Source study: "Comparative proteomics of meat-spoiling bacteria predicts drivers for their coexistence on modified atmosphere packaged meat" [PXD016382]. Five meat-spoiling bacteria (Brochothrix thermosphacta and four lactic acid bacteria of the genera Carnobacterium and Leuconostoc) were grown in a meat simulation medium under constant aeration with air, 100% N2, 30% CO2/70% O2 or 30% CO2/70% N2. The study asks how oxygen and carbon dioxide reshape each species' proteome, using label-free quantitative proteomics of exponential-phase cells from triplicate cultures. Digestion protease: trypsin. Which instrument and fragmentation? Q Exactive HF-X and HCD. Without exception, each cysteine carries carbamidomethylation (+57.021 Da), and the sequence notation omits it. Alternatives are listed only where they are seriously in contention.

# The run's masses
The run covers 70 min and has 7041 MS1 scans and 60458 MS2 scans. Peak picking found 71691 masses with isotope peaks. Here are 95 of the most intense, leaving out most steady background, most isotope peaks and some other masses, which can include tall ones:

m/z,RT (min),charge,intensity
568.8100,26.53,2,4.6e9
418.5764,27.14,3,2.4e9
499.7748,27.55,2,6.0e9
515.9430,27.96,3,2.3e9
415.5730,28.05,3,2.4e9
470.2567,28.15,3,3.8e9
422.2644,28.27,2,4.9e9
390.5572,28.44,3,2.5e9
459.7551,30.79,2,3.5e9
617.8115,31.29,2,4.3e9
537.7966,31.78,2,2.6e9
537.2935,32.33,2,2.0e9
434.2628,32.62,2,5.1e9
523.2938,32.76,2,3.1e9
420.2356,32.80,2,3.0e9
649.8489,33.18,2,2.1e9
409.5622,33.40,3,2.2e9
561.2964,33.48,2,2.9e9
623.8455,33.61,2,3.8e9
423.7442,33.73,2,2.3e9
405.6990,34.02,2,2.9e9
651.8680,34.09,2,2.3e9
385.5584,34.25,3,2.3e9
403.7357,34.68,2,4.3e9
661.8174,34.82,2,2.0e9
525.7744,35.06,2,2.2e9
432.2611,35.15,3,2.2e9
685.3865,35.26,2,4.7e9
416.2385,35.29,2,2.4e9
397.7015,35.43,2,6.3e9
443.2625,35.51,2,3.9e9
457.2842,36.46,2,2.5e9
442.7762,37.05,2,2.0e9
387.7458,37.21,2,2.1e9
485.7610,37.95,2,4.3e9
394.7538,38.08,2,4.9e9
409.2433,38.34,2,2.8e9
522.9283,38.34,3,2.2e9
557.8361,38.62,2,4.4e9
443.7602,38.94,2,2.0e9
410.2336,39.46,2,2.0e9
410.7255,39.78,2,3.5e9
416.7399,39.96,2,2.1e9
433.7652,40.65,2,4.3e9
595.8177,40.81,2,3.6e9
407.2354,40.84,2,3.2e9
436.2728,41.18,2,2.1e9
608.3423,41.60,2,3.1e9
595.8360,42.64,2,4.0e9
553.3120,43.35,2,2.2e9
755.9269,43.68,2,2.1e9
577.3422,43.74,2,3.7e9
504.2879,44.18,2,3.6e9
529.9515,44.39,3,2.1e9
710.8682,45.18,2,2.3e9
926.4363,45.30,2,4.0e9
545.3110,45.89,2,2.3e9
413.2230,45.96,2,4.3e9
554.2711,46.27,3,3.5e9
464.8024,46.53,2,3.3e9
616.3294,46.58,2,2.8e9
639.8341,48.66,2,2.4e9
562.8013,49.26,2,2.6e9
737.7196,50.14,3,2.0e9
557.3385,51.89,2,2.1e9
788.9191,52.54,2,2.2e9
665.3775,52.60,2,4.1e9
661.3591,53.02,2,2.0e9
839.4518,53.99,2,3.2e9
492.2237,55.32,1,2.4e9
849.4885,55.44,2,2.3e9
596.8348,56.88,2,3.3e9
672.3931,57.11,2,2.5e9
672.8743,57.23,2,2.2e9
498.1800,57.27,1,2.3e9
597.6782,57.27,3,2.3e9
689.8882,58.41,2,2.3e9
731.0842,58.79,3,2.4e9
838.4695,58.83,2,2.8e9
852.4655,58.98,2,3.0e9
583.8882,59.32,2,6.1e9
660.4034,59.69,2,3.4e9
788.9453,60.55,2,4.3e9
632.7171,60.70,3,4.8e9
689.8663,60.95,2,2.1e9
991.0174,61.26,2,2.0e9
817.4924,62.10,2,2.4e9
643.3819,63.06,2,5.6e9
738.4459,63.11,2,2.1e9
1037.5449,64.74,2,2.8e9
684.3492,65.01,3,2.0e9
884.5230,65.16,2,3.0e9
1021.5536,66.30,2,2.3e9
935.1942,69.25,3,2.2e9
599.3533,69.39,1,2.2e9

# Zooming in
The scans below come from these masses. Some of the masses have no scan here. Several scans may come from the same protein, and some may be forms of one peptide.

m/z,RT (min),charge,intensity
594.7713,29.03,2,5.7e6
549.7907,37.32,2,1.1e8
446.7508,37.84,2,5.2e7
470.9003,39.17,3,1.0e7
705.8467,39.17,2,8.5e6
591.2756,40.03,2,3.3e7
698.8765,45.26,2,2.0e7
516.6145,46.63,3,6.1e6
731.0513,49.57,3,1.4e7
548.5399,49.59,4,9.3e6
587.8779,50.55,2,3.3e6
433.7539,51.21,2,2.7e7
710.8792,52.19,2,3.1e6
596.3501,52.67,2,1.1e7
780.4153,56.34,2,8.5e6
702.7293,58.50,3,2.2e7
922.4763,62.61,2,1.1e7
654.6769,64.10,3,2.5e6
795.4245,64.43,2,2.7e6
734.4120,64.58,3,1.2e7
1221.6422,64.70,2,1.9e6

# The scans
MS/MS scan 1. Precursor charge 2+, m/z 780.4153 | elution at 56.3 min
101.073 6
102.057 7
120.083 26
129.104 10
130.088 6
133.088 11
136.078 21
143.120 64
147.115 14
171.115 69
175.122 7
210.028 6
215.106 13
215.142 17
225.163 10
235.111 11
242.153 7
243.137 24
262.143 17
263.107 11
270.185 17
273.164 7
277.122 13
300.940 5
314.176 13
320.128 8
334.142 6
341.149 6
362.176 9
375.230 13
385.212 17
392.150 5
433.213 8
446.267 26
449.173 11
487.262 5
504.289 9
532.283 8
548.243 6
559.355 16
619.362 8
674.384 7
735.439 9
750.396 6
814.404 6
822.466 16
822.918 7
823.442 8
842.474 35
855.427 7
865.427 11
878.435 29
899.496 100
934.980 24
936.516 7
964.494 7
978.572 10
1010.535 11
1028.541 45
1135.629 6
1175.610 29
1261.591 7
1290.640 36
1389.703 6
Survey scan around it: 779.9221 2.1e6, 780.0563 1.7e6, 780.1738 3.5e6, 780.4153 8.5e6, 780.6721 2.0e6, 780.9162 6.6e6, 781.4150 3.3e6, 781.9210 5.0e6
Possible sequences:
1. GIVDFEGPADIALDK | almost certain
Protein: 3-keto-disaccharide hydrolase domain-containing protein (CNY62_00800, A0A291KJ21)
Fragment matches:
ion	m/z
y1	147.115
y2	262.143
y3	375.230
y4	446.267
y5	559.355
y6	674.384
y8	842.474
y9	899.496
y10	1028.541
y11	1175.610
y12	1290.640
y13	1389.703
b2	171.115
b3	270.185
b4	385.212
b5	532.283
y1-H2O	129.104
y1-NH3	130.088
y10-H2O	1010.535
a2	143.120
a5	504.289
VD internal	215.106
DF-CO internal	235.111
DF internal	263.107
FE internal	277.122
FEG internal	334.142
GPAD internal	341.149
VDF internal	362.176
DFE internal	392.150
DFEG internal	449.173
immonium E	102.057
immonium F	120.083

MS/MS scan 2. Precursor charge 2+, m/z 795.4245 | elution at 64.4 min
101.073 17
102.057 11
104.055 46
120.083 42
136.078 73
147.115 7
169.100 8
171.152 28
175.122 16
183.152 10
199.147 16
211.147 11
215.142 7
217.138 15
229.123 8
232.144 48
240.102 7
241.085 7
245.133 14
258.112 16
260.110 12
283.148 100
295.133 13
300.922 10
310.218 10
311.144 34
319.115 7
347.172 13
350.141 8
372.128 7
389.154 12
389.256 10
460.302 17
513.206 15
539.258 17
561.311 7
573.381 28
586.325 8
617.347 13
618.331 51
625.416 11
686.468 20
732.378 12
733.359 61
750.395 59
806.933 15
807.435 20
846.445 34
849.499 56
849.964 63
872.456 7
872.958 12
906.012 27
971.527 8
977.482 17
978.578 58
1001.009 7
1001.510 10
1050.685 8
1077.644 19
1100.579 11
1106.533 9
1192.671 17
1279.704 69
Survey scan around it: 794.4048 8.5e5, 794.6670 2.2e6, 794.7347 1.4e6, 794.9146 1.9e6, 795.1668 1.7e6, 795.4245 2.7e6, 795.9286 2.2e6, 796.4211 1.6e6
Possible sequences:
1. YFSDVEYIIATIR | almost certain
Protein: Phage tail protein (CNY62_12185, A0A1D2L615)
Fragment matches:
ion	m/z
y1	175.122
y3	389.256
y5	573.381
y6	686.468
y8	978.578
y9	1077.644
y10	1192.671
y11	1279.704
b2	311.144
b4	513.206
a2	283.148
FSD internal	350.141
immonium E	102.057
immonium F	120.083
immonium Y	136.078

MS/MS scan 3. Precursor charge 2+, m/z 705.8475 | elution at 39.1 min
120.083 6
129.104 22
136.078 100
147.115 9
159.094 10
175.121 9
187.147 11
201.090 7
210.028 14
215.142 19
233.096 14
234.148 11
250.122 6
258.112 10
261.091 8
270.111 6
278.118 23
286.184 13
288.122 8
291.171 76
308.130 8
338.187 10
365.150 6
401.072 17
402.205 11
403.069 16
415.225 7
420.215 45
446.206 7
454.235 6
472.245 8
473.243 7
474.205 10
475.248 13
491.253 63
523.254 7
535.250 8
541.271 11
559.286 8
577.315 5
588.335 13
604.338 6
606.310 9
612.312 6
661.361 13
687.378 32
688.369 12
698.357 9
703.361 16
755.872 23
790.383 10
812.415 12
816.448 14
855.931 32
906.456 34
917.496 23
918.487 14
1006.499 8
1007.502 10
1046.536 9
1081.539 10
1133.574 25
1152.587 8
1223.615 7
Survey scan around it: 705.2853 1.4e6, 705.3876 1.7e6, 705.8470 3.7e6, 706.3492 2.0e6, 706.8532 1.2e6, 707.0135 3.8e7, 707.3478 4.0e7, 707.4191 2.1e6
Possible sequences:
1. YNSETLDIHYR | almost certain
Protein: UvrABC system protein A (uvrA, A0A2X0SCH9)
Fragment matches:
ion	m/z
y1	175.121
y2	338.187
y3	475.248
y4	588.335
y5	703.361
y6	816.448
y7	917.496
y8	1046.536
y9	1133.574
b2	278.118
b3	365.150
b2-NH3	261.091
a2	250.122
immonium Y	136.078

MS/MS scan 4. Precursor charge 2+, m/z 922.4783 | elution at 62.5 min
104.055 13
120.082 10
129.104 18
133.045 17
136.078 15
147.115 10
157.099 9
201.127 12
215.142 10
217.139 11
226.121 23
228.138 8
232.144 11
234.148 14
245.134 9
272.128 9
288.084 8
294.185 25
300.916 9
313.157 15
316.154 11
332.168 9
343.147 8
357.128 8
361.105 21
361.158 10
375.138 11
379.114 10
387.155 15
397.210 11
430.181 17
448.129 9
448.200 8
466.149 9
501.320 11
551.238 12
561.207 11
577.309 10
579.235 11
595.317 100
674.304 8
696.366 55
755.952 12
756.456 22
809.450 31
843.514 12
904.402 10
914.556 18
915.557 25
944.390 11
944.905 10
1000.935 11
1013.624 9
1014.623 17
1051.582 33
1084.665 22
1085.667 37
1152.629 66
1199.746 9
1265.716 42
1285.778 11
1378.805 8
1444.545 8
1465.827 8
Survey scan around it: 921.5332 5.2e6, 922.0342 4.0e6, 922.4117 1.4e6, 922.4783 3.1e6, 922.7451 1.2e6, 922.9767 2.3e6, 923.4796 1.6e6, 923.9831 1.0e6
Possible sequences:
1. MSCSLLTEILTPTYSK | almost certain
Protein: Phage tail protein (CNY62_12185, A0A1D2L615)
Fragment matches:
ion	m/z
y1	147.115
y2	234.148
y3	397.210
y5	595.317
y6	696.366
y7	809.450
y9	1051.582
y10	1152.629
y11	1265.716
y12	1378.805
y13	1465.827
b3	379.114
b4	466.149
b5	579.235
y1-H2O	129.104
y5-H2O	577.309
b3-H2O	361.105
b6-H2O	674.304
b8-H2O	904.402
a5	551.238
SL internal	201.127
LT internal	215.142
CSL-H2O internal	343.147
CSL internal	361.158
immonium M	104.055
immonium C(cam)	133.045
immonium Y	136.078
Probable co-eluting peptide: MISPQSIAVATAAVGLVGR, 2+, precursor 921.03. Ions: y2 232.144, b2 245.134, b3 332.168, y5 501.320, y9 843.514, y10 914.556, y11 1013.624, y12 1084.665

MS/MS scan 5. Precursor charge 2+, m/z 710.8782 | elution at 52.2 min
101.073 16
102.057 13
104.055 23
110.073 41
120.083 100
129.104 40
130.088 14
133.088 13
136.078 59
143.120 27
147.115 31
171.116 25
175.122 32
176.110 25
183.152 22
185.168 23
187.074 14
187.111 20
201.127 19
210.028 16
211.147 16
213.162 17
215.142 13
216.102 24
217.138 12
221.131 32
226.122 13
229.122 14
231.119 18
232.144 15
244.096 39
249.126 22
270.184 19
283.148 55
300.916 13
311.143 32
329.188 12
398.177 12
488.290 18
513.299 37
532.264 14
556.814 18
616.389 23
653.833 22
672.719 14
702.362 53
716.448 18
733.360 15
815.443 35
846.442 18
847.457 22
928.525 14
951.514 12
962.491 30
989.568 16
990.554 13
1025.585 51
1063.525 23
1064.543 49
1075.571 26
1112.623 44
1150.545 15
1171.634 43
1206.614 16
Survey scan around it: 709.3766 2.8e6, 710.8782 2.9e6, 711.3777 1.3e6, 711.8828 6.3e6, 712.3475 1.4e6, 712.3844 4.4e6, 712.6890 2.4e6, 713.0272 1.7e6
Possible sequences: no reliable match

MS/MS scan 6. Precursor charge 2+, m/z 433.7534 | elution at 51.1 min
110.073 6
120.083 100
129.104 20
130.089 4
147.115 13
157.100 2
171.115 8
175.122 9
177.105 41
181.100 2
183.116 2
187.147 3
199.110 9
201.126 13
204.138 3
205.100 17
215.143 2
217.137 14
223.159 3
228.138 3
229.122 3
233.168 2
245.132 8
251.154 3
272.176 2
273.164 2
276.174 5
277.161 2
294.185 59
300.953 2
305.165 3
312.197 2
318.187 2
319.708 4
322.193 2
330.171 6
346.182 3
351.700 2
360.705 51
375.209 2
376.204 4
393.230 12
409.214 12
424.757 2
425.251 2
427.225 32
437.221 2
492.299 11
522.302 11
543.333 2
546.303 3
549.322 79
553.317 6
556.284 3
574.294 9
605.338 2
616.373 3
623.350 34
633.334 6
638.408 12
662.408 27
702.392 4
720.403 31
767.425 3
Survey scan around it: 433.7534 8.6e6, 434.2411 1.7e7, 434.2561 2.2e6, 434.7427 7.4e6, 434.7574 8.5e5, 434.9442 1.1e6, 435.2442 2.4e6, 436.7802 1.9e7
Possible sequences:
1. GFIGVAFR | almost certain
Protein: 3-keto-disaccharide hydrolase domain-containing protein (CNY62_00800, A0A291KJ21)
Fragment matches:
ion	m/z
y1	175.122
y2	322.193
y3	393.230
y4	492.299
y5	549.322
y6	662.408
b2	205.100
b3	318.187
b4	375.209
y2-NH3	305.165
y3-NH3	376.204
a2	177.105
GV-CO internal	129.104
GV internal	157.100
IG internal	171.115
GVA internal	228.138
immonium F	120.083
Probable co-eluting peptide: FPTIDFK, 2+, precursor 434.24. Ions: y1 147.115, b2 245.132, y2 294.185, b3 346.182, y3 409.214, y4 522.302, b5 574.294, y5 623.350, y6 720.403

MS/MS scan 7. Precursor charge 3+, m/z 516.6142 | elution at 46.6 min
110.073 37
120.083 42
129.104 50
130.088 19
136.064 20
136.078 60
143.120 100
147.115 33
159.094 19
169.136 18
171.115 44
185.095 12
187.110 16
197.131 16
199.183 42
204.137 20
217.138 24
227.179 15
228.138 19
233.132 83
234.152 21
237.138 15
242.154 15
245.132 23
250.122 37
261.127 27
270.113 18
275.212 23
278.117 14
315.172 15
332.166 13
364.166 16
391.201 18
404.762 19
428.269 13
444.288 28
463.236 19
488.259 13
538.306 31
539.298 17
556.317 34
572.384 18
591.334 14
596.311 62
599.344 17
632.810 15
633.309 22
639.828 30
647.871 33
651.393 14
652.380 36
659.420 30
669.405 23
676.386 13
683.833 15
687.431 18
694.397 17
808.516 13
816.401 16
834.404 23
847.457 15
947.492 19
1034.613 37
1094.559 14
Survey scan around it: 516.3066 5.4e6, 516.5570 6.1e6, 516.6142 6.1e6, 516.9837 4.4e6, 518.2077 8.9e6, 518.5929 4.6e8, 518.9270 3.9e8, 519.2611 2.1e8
Possible sequences:
1. GLVSPFICFHDKK | almost certain
Protein: Phage tail protein (CNY62_12185, A0A1D2L615)
Fragment matches:
ion	m/z
y1	147.115
y2	275.212
y6	834.404
y7	947.492
y8	1094.559
y9^2	596.311
y10^2	639.828
b2	171.115
y1-H2O	129.104
y1-NH3	130.088
y3-NH3^2	187.110
y6-H2O	816.401
a2	143.120
SPF internal	332.166
immonium H	110.073
immonium F	120.083
Probable co-eluting peptide: QILSNIVPYPEHVKPISK, 4+, precursor 516.31. Ions: b2 242.154, y4 444.288, b5 556.317, y5 572.384, b6 669.405, y7 808.516, y9 1034.613

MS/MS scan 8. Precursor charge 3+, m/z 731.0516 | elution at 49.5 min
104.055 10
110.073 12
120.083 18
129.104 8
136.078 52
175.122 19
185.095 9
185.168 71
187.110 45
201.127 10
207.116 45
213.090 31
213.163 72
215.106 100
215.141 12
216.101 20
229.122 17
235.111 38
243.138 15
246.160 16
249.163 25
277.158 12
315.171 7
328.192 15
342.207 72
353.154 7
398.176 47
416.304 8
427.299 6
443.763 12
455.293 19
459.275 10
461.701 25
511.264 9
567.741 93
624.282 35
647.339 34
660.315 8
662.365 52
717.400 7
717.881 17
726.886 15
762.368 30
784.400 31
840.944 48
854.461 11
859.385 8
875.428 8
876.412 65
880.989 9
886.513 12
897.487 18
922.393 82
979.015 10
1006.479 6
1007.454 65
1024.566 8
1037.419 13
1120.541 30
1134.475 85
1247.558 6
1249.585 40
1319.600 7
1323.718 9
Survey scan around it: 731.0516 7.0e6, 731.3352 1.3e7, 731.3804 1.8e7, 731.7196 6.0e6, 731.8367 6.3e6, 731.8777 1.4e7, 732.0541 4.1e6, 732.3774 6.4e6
Possible sequences:
1. SFYILDEPTTGLHADDIKR | almost certain
Protein: UvrABC system protein A (uvrA, A0A2X0SCH9)
Fragment matches:
ion	m/z
y1	175.122
y3	416.304
y6	717.400
y7	854.461
y9	1024.566
y12	1323.718
y12^2	662.365
y13^2	726.886
y14^2	784.400
y15^2	840.944
y16^2	897.487
y17^2	979.015
b2	235.111
b3	398.176
b4	511.264
y5-NH3^2	315.171
y13-H2O^2	717.881
a2	207.116
ILD internal	342.207
immonium H	110.073
immonium F	120.083
immonium Y	136.078

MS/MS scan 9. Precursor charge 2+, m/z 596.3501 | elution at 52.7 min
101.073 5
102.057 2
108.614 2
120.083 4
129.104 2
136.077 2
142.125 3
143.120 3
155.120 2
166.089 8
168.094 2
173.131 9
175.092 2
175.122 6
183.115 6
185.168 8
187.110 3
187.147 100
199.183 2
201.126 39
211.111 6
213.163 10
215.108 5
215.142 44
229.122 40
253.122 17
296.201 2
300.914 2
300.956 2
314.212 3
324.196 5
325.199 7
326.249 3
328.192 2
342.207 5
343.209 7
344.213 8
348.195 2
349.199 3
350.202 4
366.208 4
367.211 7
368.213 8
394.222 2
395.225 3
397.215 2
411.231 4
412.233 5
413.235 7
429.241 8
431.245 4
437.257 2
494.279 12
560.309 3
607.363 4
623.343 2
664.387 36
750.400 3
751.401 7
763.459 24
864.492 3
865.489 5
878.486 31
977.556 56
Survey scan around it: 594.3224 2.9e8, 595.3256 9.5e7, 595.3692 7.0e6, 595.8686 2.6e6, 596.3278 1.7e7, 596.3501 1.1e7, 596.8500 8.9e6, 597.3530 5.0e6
Possible sequences:
1. TIVDVGLGYVR | almost certain
Protein: UvrABC system protein A (uvrA, A0A2X0SCH9)
Fragment matches:
ion	m/z
y1	175.122
y3	437.257
y4	494.279
y5	607.363
y6	664.387
y7	763.459
y8	878.486
y9	977.556
b2	215.142
b3	314.212
b4	429.241
b3-H2O	296.201
b4-H2O	411.231
a2	187.147
IV-CO internal	185.168
IV internal	213.163
IVD internal	328.192
immonium Y	136.077

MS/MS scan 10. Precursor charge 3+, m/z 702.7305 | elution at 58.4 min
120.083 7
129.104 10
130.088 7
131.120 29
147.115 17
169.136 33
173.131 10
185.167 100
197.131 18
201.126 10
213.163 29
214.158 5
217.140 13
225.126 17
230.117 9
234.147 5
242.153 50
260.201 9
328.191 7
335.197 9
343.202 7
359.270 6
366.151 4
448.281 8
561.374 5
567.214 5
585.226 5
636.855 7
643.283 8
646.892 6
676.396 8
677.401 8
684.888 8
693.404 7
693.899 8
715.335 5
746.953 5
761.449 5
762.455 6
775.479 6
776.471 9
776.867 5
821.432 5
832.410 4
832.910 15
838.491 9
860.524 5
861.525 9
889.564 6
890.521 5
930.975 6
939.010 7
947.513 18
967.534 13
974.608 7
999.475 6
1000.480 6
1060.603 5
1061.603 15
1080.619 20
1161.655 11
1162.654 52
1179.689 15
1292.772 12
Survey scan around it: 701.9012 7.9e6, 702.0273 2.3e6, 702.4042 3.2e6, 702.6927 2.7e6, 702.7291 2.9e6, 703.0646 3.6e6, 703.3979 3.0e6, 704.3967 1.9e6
Possible sequences:
1. LVDNGDTVLVIEHNLDVIK | almost certain
Protein: UvrABC system protein A (uvrA, A0A2X0SCH9)
Fragment matches:
ion	m/z
y1	147.115
y2	260.201
y3	359.270
y7	838.491
y8	967.534
y9	1080.619
y10	1179.689
y11	1292.772
y11^2	646.892
y13^2	746.953
y17^2	947.513
b2	213.163
b3	328.191
b7	715.335
y1-H2O	129.104
y1-NH3	130.088
y10-NH3	1162.654
a2	185.167
TV-CO internal	173.131
TV internal	201.126
Probable co-eluting peptide: LQTGDIVDILTSK, 2+, precursor 701.90. Ions: y2 234.147, b2 242.153, y3 335.197, b3 343.202, y4 448.281, y6 676.396, y10 1060.603, y11 1161.655

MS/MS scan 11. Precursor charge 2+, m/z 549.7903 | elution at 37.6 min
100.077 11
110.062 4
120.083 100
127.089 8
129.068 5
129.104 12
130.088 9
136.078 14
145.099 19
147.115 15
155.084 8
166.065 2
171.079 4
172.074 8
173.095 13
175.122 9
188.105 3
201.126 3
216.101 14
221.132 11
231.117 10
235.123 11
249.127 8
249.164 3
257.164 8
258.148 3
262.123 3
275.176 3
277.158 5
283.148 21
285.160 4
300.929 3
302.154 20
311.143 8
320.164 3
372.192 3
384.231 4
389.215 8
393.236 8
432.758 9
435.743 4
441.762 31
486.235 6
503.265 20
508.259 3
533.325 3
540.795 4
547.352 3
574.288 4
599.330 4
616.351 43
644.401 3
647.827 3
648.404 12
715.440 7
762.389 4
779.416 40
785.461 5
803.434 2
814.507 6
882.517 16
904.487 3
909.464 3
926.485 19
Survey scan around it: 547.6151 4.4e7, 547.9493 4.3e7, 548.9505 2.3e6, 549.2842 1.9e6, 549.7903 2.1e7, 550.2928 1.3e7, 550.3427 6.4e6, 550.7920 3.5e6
Possible sequences:
1. ATFYLNNQK | almost certain
Protein: 3-keto-disaccharide hydrolase domain-containing protein (CNY62_00800, A0A291KJ21)
Fragment matches:
ion	m/z
y1	147.115
y2	275.176
y3	389.215
y4	503.265
y5	616.351
y6	779.416
y7	926.485
b2	173.095
b3	320.164
y1-H2O	129.104
y1-NH3	130.088
y2-H2O	257.164
y2-NH3	258.148
y3-NH3	372.192
y4-NH3	486.235
y6-NH3	762.389
y7-NH3	909.464
b2-H2O	155.084
b3-H2O	302.154
a2	145.099
TF-CO internal	221.132
TF-H2O internal	231.117
TF internal	249.127
YL-CO internal	249.164
YL internal	277.158
FY-CO internal	283.148
FY internal	311.143
immonium F	120.083
immonium Y	136.078

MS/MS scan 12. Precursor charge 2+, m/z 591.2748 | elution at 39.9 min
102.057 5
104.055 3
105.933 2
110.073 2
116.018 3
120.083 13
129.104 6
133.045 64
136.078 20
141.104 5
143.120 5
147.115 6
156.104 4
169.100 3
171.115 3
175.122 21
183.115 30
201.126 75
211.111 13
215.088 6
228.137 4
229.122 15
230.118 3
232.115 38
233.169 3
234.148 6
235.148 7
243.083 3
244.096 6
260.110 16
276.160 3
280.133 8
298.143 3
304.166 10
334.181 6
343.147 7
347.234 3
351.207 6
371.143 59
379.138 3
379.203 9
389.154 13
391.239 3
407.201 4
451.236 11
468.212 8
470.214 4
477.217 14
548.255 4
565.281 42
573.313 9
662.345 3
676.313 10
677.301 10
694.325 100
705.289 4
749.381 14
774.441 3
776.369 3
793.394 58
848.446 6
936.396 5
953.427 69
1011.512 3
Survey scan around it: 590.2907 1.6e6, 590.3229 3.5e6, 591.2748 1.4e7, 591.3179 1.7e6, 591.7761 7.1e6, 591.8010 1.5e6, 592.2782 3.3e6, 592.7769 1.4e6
Possible sequences:
1. EVCVENFER | almost certain
Protein: PF03932 family protein CutC (cutC, A0A1D2LQ14)
Fragment matches:
ion	m/z
y1	175.122
y2	304.166
y3	451.236
y4	565.281
y5	694.325
y6	793.394
y7	953.427
y7^2	477.217
b2	229.122
b3	389.154
y4-NH3	548.255
y5-H2O	676.313
y5-NH3	677.301
y6-NH3	776.369
y7-NH3	936.396
y7-H2O^2	468.212
b2-H2O	211.111
b3-H2O	371.143
b4-H2O	470.214
a1	102.057
a2	201.126
VC-CO internal	232.115
EN internal	244.096
VC internal	260.110
immonium F	120.083
immonium C(cam)	133.045
Probable co-eluting peptide: GLYVSGEESIK, 2+, precursor 591.31. Ions: y1 147.115, b2 171.115, b3 334.181, y3 347.234, y6 662.345, y7 749.381, y8 848.446, y9 1011.512

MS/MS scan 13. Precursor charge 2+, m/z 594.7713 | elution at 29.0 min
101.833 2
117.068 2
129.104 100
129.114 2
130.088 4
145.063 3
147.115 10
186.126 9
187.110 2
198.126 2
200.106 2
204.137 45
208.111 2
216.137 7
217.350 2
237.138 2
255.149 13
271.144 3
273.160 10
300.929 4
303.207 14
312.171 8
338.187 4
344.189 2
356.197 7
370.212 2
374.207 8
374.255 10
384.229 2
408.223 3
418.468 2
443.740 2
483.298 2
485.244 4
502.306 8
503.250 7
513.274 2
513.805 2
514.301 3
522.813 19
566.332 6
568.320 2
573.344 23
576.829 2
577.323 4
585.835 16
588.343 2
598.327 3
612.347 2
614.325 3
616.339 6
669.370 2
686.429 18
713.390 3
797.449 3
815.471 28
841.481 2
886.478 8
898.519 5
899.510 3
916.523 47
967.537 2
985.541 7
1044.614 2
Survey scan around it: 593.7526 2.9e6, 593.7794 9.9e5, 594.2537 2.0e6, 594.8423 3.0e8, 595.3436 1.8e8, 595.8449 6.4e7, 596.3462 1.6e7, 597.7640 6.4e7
Possible sequences: no reliable match

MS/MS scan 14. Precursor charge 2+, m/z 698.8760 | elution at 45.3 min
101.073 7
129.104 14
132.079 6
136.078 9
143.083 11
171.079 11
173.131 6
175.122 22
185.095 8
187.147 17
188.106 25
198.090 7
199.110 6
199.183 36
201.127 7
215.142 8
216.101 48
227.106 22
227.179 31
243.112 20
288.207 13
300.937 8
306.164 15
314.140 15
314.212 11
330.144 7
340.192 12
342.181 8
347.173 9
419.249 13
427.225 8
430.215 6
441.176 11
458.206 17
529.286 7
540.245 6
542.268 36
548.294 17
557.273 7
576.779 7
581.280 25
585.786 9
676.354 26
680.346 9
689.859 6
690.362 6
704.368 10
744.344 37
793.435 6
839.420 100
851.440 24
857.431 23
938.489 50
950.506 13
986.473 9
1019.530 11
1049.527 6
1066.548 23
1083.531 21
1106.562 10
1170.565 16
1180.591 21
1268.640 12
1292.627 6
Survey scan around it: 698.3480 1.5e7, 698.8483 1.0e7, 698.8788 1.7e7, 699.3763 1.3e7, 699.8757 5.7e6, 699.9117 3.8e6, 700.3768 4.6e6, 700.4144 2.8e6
Possible sequences:
1. KGNFVFSEAELR | highly likely
2. LLSPELYGTM(+15.99)TR | less likely
More than one sequence is compatible with the scan.
Protein: PF03932 family protein CutC (cutC, A0A1D2LQ14)
Fragment matches (best match):
ion	m/z
y1	175.122
y2	288.207
y6	704.368
y7	851.440
y8	950.506
y11	1268.640
b4-NH3	430.215
b5-NH3	529.286
b6-NH3	676.354
p-NH3^2	690.362
Probable co-eluting peptide: NTNQVYQEIMR, 2+, precursor 698.35. Ions: b2 216.101, y2 306.164, b3 330.144, y3 419.249, b4 458.206, y4 548.294, b5 557.273, y6 839.420, y7 938.489, y8 1066.548, y9 1180.591

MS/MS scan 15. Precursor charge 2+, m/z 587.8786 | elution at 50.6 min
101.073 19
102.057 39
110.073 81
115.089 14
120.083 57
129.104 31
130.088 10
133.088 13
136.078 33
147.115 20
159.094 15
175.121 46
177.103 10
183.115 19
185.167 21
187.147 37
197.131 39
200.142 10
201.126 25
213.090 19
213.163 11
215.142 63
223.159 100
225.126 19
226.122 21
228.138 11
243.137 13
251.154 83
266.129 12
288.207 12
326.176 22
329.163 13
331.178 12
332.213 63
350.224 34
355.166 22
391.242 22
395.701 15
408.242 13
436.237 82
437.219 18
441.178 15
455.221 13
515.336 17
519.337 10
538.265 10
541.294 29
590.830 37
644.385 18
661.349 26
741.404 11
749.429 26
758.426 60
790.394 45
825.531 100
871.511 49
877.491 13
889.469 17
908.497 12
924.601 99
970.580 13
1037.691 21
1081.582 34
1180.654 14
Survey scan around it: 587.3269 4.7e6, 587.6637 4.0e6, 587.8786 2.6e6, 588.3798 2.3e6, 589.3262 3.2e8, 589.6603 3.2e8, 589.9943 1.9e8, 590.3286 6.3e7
Possible sequences:
1. HIVPVELIVR | highly likely
Protein: GntR family transcriptional regulator (CNY62_00315, A0A1D2LK43)
Fragment matches:
ion	m/z
y1	175.121
y7	825.531
y8	924.601
y9	1037.691
b2	251.154
b3	350.224
b3-H2O	332.213
a2	223.159
PVE internal	326.176
immonium E	102.057
immonium H	110.073
Probable co-eluting peptide: HQGLPQEVLNENLLR, 3+, precursor 587.33. Ions: b2 266.129, y2 288.207, b4 436.237, y4 515.336, y5 644.385, b6 661.349, y6 758.426, b7 790.394, y7 871.511, b8 889.469, y8 970.580

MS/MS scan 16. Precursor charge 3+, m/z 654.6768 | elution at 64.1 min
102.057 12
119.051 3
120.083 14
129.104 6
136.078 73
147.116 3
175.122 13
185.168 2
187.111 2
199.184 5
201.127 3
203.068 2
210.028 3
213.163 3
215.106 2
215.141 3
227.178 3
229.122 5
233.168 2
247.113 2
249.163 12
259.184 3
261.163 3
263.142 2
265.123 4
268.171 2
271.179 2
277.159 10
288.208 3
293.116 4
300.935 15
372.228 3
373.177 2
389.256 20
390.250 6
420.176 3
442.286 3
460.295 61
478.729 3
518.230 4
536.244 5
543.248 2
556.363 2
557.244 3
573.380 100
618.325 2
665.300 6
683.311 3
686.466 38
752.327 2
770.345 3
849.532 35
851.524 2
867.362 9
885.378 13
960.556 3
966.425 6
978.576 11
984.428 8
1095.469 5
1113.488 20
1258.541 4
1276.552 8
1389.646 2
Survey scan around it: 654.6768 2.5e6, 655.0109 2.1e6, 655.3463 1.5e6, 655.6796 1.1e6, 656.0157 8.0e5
Against scan 2, the neutral mass is about 372.17 Da heavier. Shared peaks include that scan's y1, y3, y5, y6 and y8. Moved by the same mass: that scan's b2 to 683.311 (b5 here), b4 to 885.378 (b7 here).
Possible sequences:
1. EDKYFSDVEYIIATIR | almost certain
Protein: Phage tail protein (CNY62_12185, A0A1D2L615)
Fragment matches:
ion	m/z
y1	175.122
y2	288.208
y3	389.256
y4	460.295
y5	573.380
y6	686.466
y7	849.532
y8	978.576
b3	373.177
b4	536.244
b5	683.311
b6	770.345
b7	885.378
b9	1113.488
b9^2	557.244
b10	1276.552
b11	1389.646
y2-NH3	271.179
y3-NH3	372.228
y4-H2O	442.286
y8-H2O	960.556
b4-H2O	518.230
b5-H2O	665.300
b6-H2O	752.327
b7-H2O	867.362
b8-H2O	966.425
b9-H2O	1095.469
b10-H2O	1258.541
a1	102.057
DV-CO internal	187.111
II-CO internal	199.184
VE-CO internal	201.127
SD internal	203.068
DV internal	215.106
TI internal	215.141
II internal	227.178
VE internal	229.122
YI-CO internal	249.163
EY-CO internal	265.123
YI internal	277.159
EY internal	293.116
immonium F	120.083
immonium Y	136.078

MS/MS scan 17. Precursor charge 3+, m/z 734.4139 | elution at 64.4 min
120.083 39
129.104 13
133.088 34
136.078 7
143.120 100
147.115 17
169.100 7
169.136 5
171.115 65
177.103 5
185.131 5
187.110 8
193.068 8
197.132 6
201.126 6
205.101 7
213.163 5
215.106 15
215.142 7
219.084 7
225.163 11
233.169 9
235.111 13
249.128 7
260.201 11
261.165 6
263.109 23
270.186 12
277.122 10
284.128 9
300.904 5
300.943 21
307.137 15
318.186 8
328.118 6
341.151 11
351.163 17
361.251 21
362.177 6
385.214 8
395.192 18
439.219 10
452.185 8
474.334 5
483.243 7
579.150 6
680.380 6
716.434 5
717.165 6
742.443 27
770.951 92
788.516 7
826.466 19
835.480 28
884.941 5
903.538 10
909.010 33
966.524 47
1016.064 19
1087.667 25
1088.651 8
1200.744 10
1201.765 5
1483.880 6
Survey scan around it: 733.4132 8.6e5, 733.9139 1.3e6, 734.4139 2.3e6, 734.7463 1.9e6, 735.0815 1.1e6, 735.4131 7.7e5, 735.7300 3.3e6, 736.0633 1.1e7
Compared with scan 1, this peptide measures about 641.40 Da heavier. Shared peaks include scan 1's b2, b3, b4 and y1. Shifted by that mass: scan 1's y2 to 903.538 (y7 here), y4 to 1087.667 (y9 here), y5 to 1200.744 (y10 here), y8 to 1483.880 (y13 here).
Possible sequences:
1. GIVDFEGPADIALDKWITLK | almost certain
Protein: 3-keto-disaccharide hydrolase domain-containing protein (CNY62_00800, A0A291KJ21)
Fragment matches:
ion	m/z
y1	147.115
y2	260.201
y3	361.251
y4	474.334
y6	788.516
y7	903.538
y9	1087.667
y10	1200.744
y13	1483.880
y13^2	742.443
y14^2	770.951
y15^2	835.480
y16^2	909.010
y17^2	966.524
y18^2	1016.064
b2	171.115
b3	270.186
b4	385.214
y1-H2O	129.104
y15-H2O^2	826.466
a2	143.120
PA internal	169.100
IA internal	185.131
VD-CO internal	187.110
IT-H2O internal	197.132
IV internal	213.163
VD internal	215.106
IT internal	215.142
DF-CO internal	235.111
FE-CO internal	249.128
DF internal	263.109
FE internal	277.122
EGP internal	284.128
GPAD internal	341.151
VDF internal	362.177
immonium F	120.083

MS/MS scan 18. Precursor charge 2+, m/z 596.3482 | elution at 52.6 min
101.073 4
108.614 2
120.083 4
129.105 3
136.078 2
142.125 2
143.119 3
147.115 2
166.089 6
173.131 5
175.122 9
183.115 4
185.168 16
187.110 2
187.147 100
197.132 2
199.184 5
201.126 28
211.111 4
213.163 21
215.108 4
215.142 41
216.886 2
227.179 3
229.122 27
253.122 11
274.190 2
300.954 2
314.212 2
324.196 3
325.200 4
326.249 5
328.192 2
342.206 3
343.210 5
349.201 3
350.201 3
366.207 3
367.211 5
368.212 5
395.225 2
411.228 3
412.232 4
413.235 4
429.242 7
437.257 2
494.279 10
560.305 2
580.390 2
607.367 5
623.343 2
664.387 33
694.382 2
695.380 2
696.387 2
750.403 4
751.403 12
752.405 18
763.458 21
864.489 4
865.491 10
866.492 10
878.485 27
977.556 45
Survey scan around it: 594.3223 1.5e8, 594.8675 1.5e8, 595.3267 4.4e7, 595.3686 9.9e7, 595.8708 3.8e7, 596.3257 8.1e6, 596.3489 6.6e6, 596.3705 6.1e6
Same precursor as scan 9 and at about the same time. Recurring here: scan 9's y1, y3, y4, y5, y6, y7, y8 and y9.
Possible sequences:
1. TIVDVGLGYVR | almost certain
Protein: UvrABC system protein A (uvrA, A0A2X0SCH9)
Fragment matches:
ion	m/z
y1	175.122
y2	274.190
y3	437.257
y4	494.279
y5	607.367
y6	664.387
y7	763.458
y8	878.485
y9	977.556
b2	215.142
b3	314.212
b4	429.242
b2-H2O	197.132
b4-H2O	411.228
a2	187.147
IV-CO internal	185.168
IV internal	213.163
IVD internal	328.192
immonium Y	136.078

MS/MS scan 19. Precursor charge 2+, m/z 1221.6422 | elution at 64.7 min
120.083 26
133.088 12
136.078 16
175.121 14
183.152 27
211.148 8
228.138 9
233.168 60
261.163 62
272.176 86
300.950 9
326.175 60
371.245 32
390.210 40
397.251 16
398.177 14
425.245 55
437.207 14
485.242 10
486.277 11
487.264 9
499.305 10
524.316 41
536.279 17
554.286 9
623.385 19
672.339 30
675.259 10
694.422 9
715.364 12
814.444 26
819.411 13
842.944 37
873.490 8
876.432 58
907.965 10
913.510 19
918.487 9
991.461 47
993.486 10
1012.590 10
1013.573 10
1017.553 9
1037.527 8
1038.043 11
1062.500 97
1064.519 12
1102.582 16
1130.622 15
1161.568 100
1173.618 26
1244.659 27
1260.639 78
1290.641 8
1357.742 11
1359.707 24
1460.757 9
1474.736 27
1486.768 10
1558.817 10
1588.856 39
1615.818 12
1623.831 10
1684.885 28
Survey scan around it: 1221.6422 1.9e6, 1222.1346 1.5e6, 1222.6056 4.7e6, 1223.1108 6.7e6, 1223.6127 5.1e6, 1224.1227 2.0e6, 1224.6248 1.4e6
Possible sequences: not identified

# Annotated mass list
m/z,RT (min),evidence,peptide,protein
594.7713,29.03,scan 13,unassigned,-
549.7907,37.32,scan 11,ATFYLNNQK,3-keto-disaccharide hydrolase domain-containing protein (A0A291KJ21)
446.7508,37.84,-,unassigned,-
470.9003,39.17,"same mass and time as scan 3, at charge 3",YNSETLDIHYR,uvrA
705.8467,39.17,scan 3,YNSETLDIHYR,uvrA
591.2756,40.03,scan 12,EVCVENFER,cutC
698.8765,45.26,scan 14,KGNFVFSEAELR,cutC
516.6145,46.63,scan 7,GLVSPFICFHDKK,Phage tail protein (A0A1D2L615)
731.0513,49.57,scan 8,SFYILDEPTTGLHADDIKR,uvrA
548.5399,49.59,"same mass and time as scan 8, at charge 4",SFYILDEPTTGLHADDIKR,uvrA
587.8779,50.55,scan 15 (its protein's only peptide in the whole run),HIVPVELIVR,GntR family transcriptional regulator (A0A1D2LK43) (rests on one peptide)
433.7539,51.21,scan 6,GFIGVAFR,3-keto-disaccharide hydrolase domain-containing protein (A0A291KJ21)
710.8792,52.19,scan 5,unassigned,-
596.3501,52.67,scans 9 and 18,TIVDVGLGYVR,uvrA
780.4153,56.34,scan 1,GIVDFEGPADIALDK,3-keto-disaccharide hydrolase domain-containing protein (A0A291KJ21)
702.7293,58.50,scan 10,LVDNGDTVLVIEHNLDVIK,uvrA
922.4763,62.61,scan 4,MSCSLLTEILTPTYSK,Phage tail protein (A0A1D2L615)
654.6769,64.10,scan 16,EDKYFSDVEYIIATIR,Phage tail protein (A0A1D2L615)
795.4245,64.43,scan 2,YFSDVEYIIATIR,Phage tail protein (A0A1D2L615)
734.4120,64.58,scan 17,GIVDFEGPADIALDKWITLK,3-keto-disaccharide hydrolase domain-containing protein (A0A291KJ21)
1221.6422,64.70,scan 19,unassigned,-

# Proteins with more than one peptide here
- Scans 1, 6, 11 and 17: 4 peptides of 3-keto-disaccharide hydrolase domain-containing protein (CNY62_00800, A0A291KJ21). These scans cover residues 68-75, 122-141 and 149-157 of its 197 residues.
- Scans 2, 4, 7 and 16: 4 peptides of Phage tail protein (CNY62_12185, A0A1D2L615). These scans cover residues 53-68, 84-99 and 116-128 of its 166 residues.
- Scans 3, 8, 9, 10 and 18: 4 peptides of UvrABC system protein A (uvrA, A0A2X0SCH9). These scans cover residues 770-780, 811-821, 851-869 and 877-895 of its 956 residues.
- Scans 12 and 14: 2 peptides of PF03932 family protein CutC (cutC, A0A1D2LQ14). These scans cover residues 5-13 and 64-75 of its 207 residues.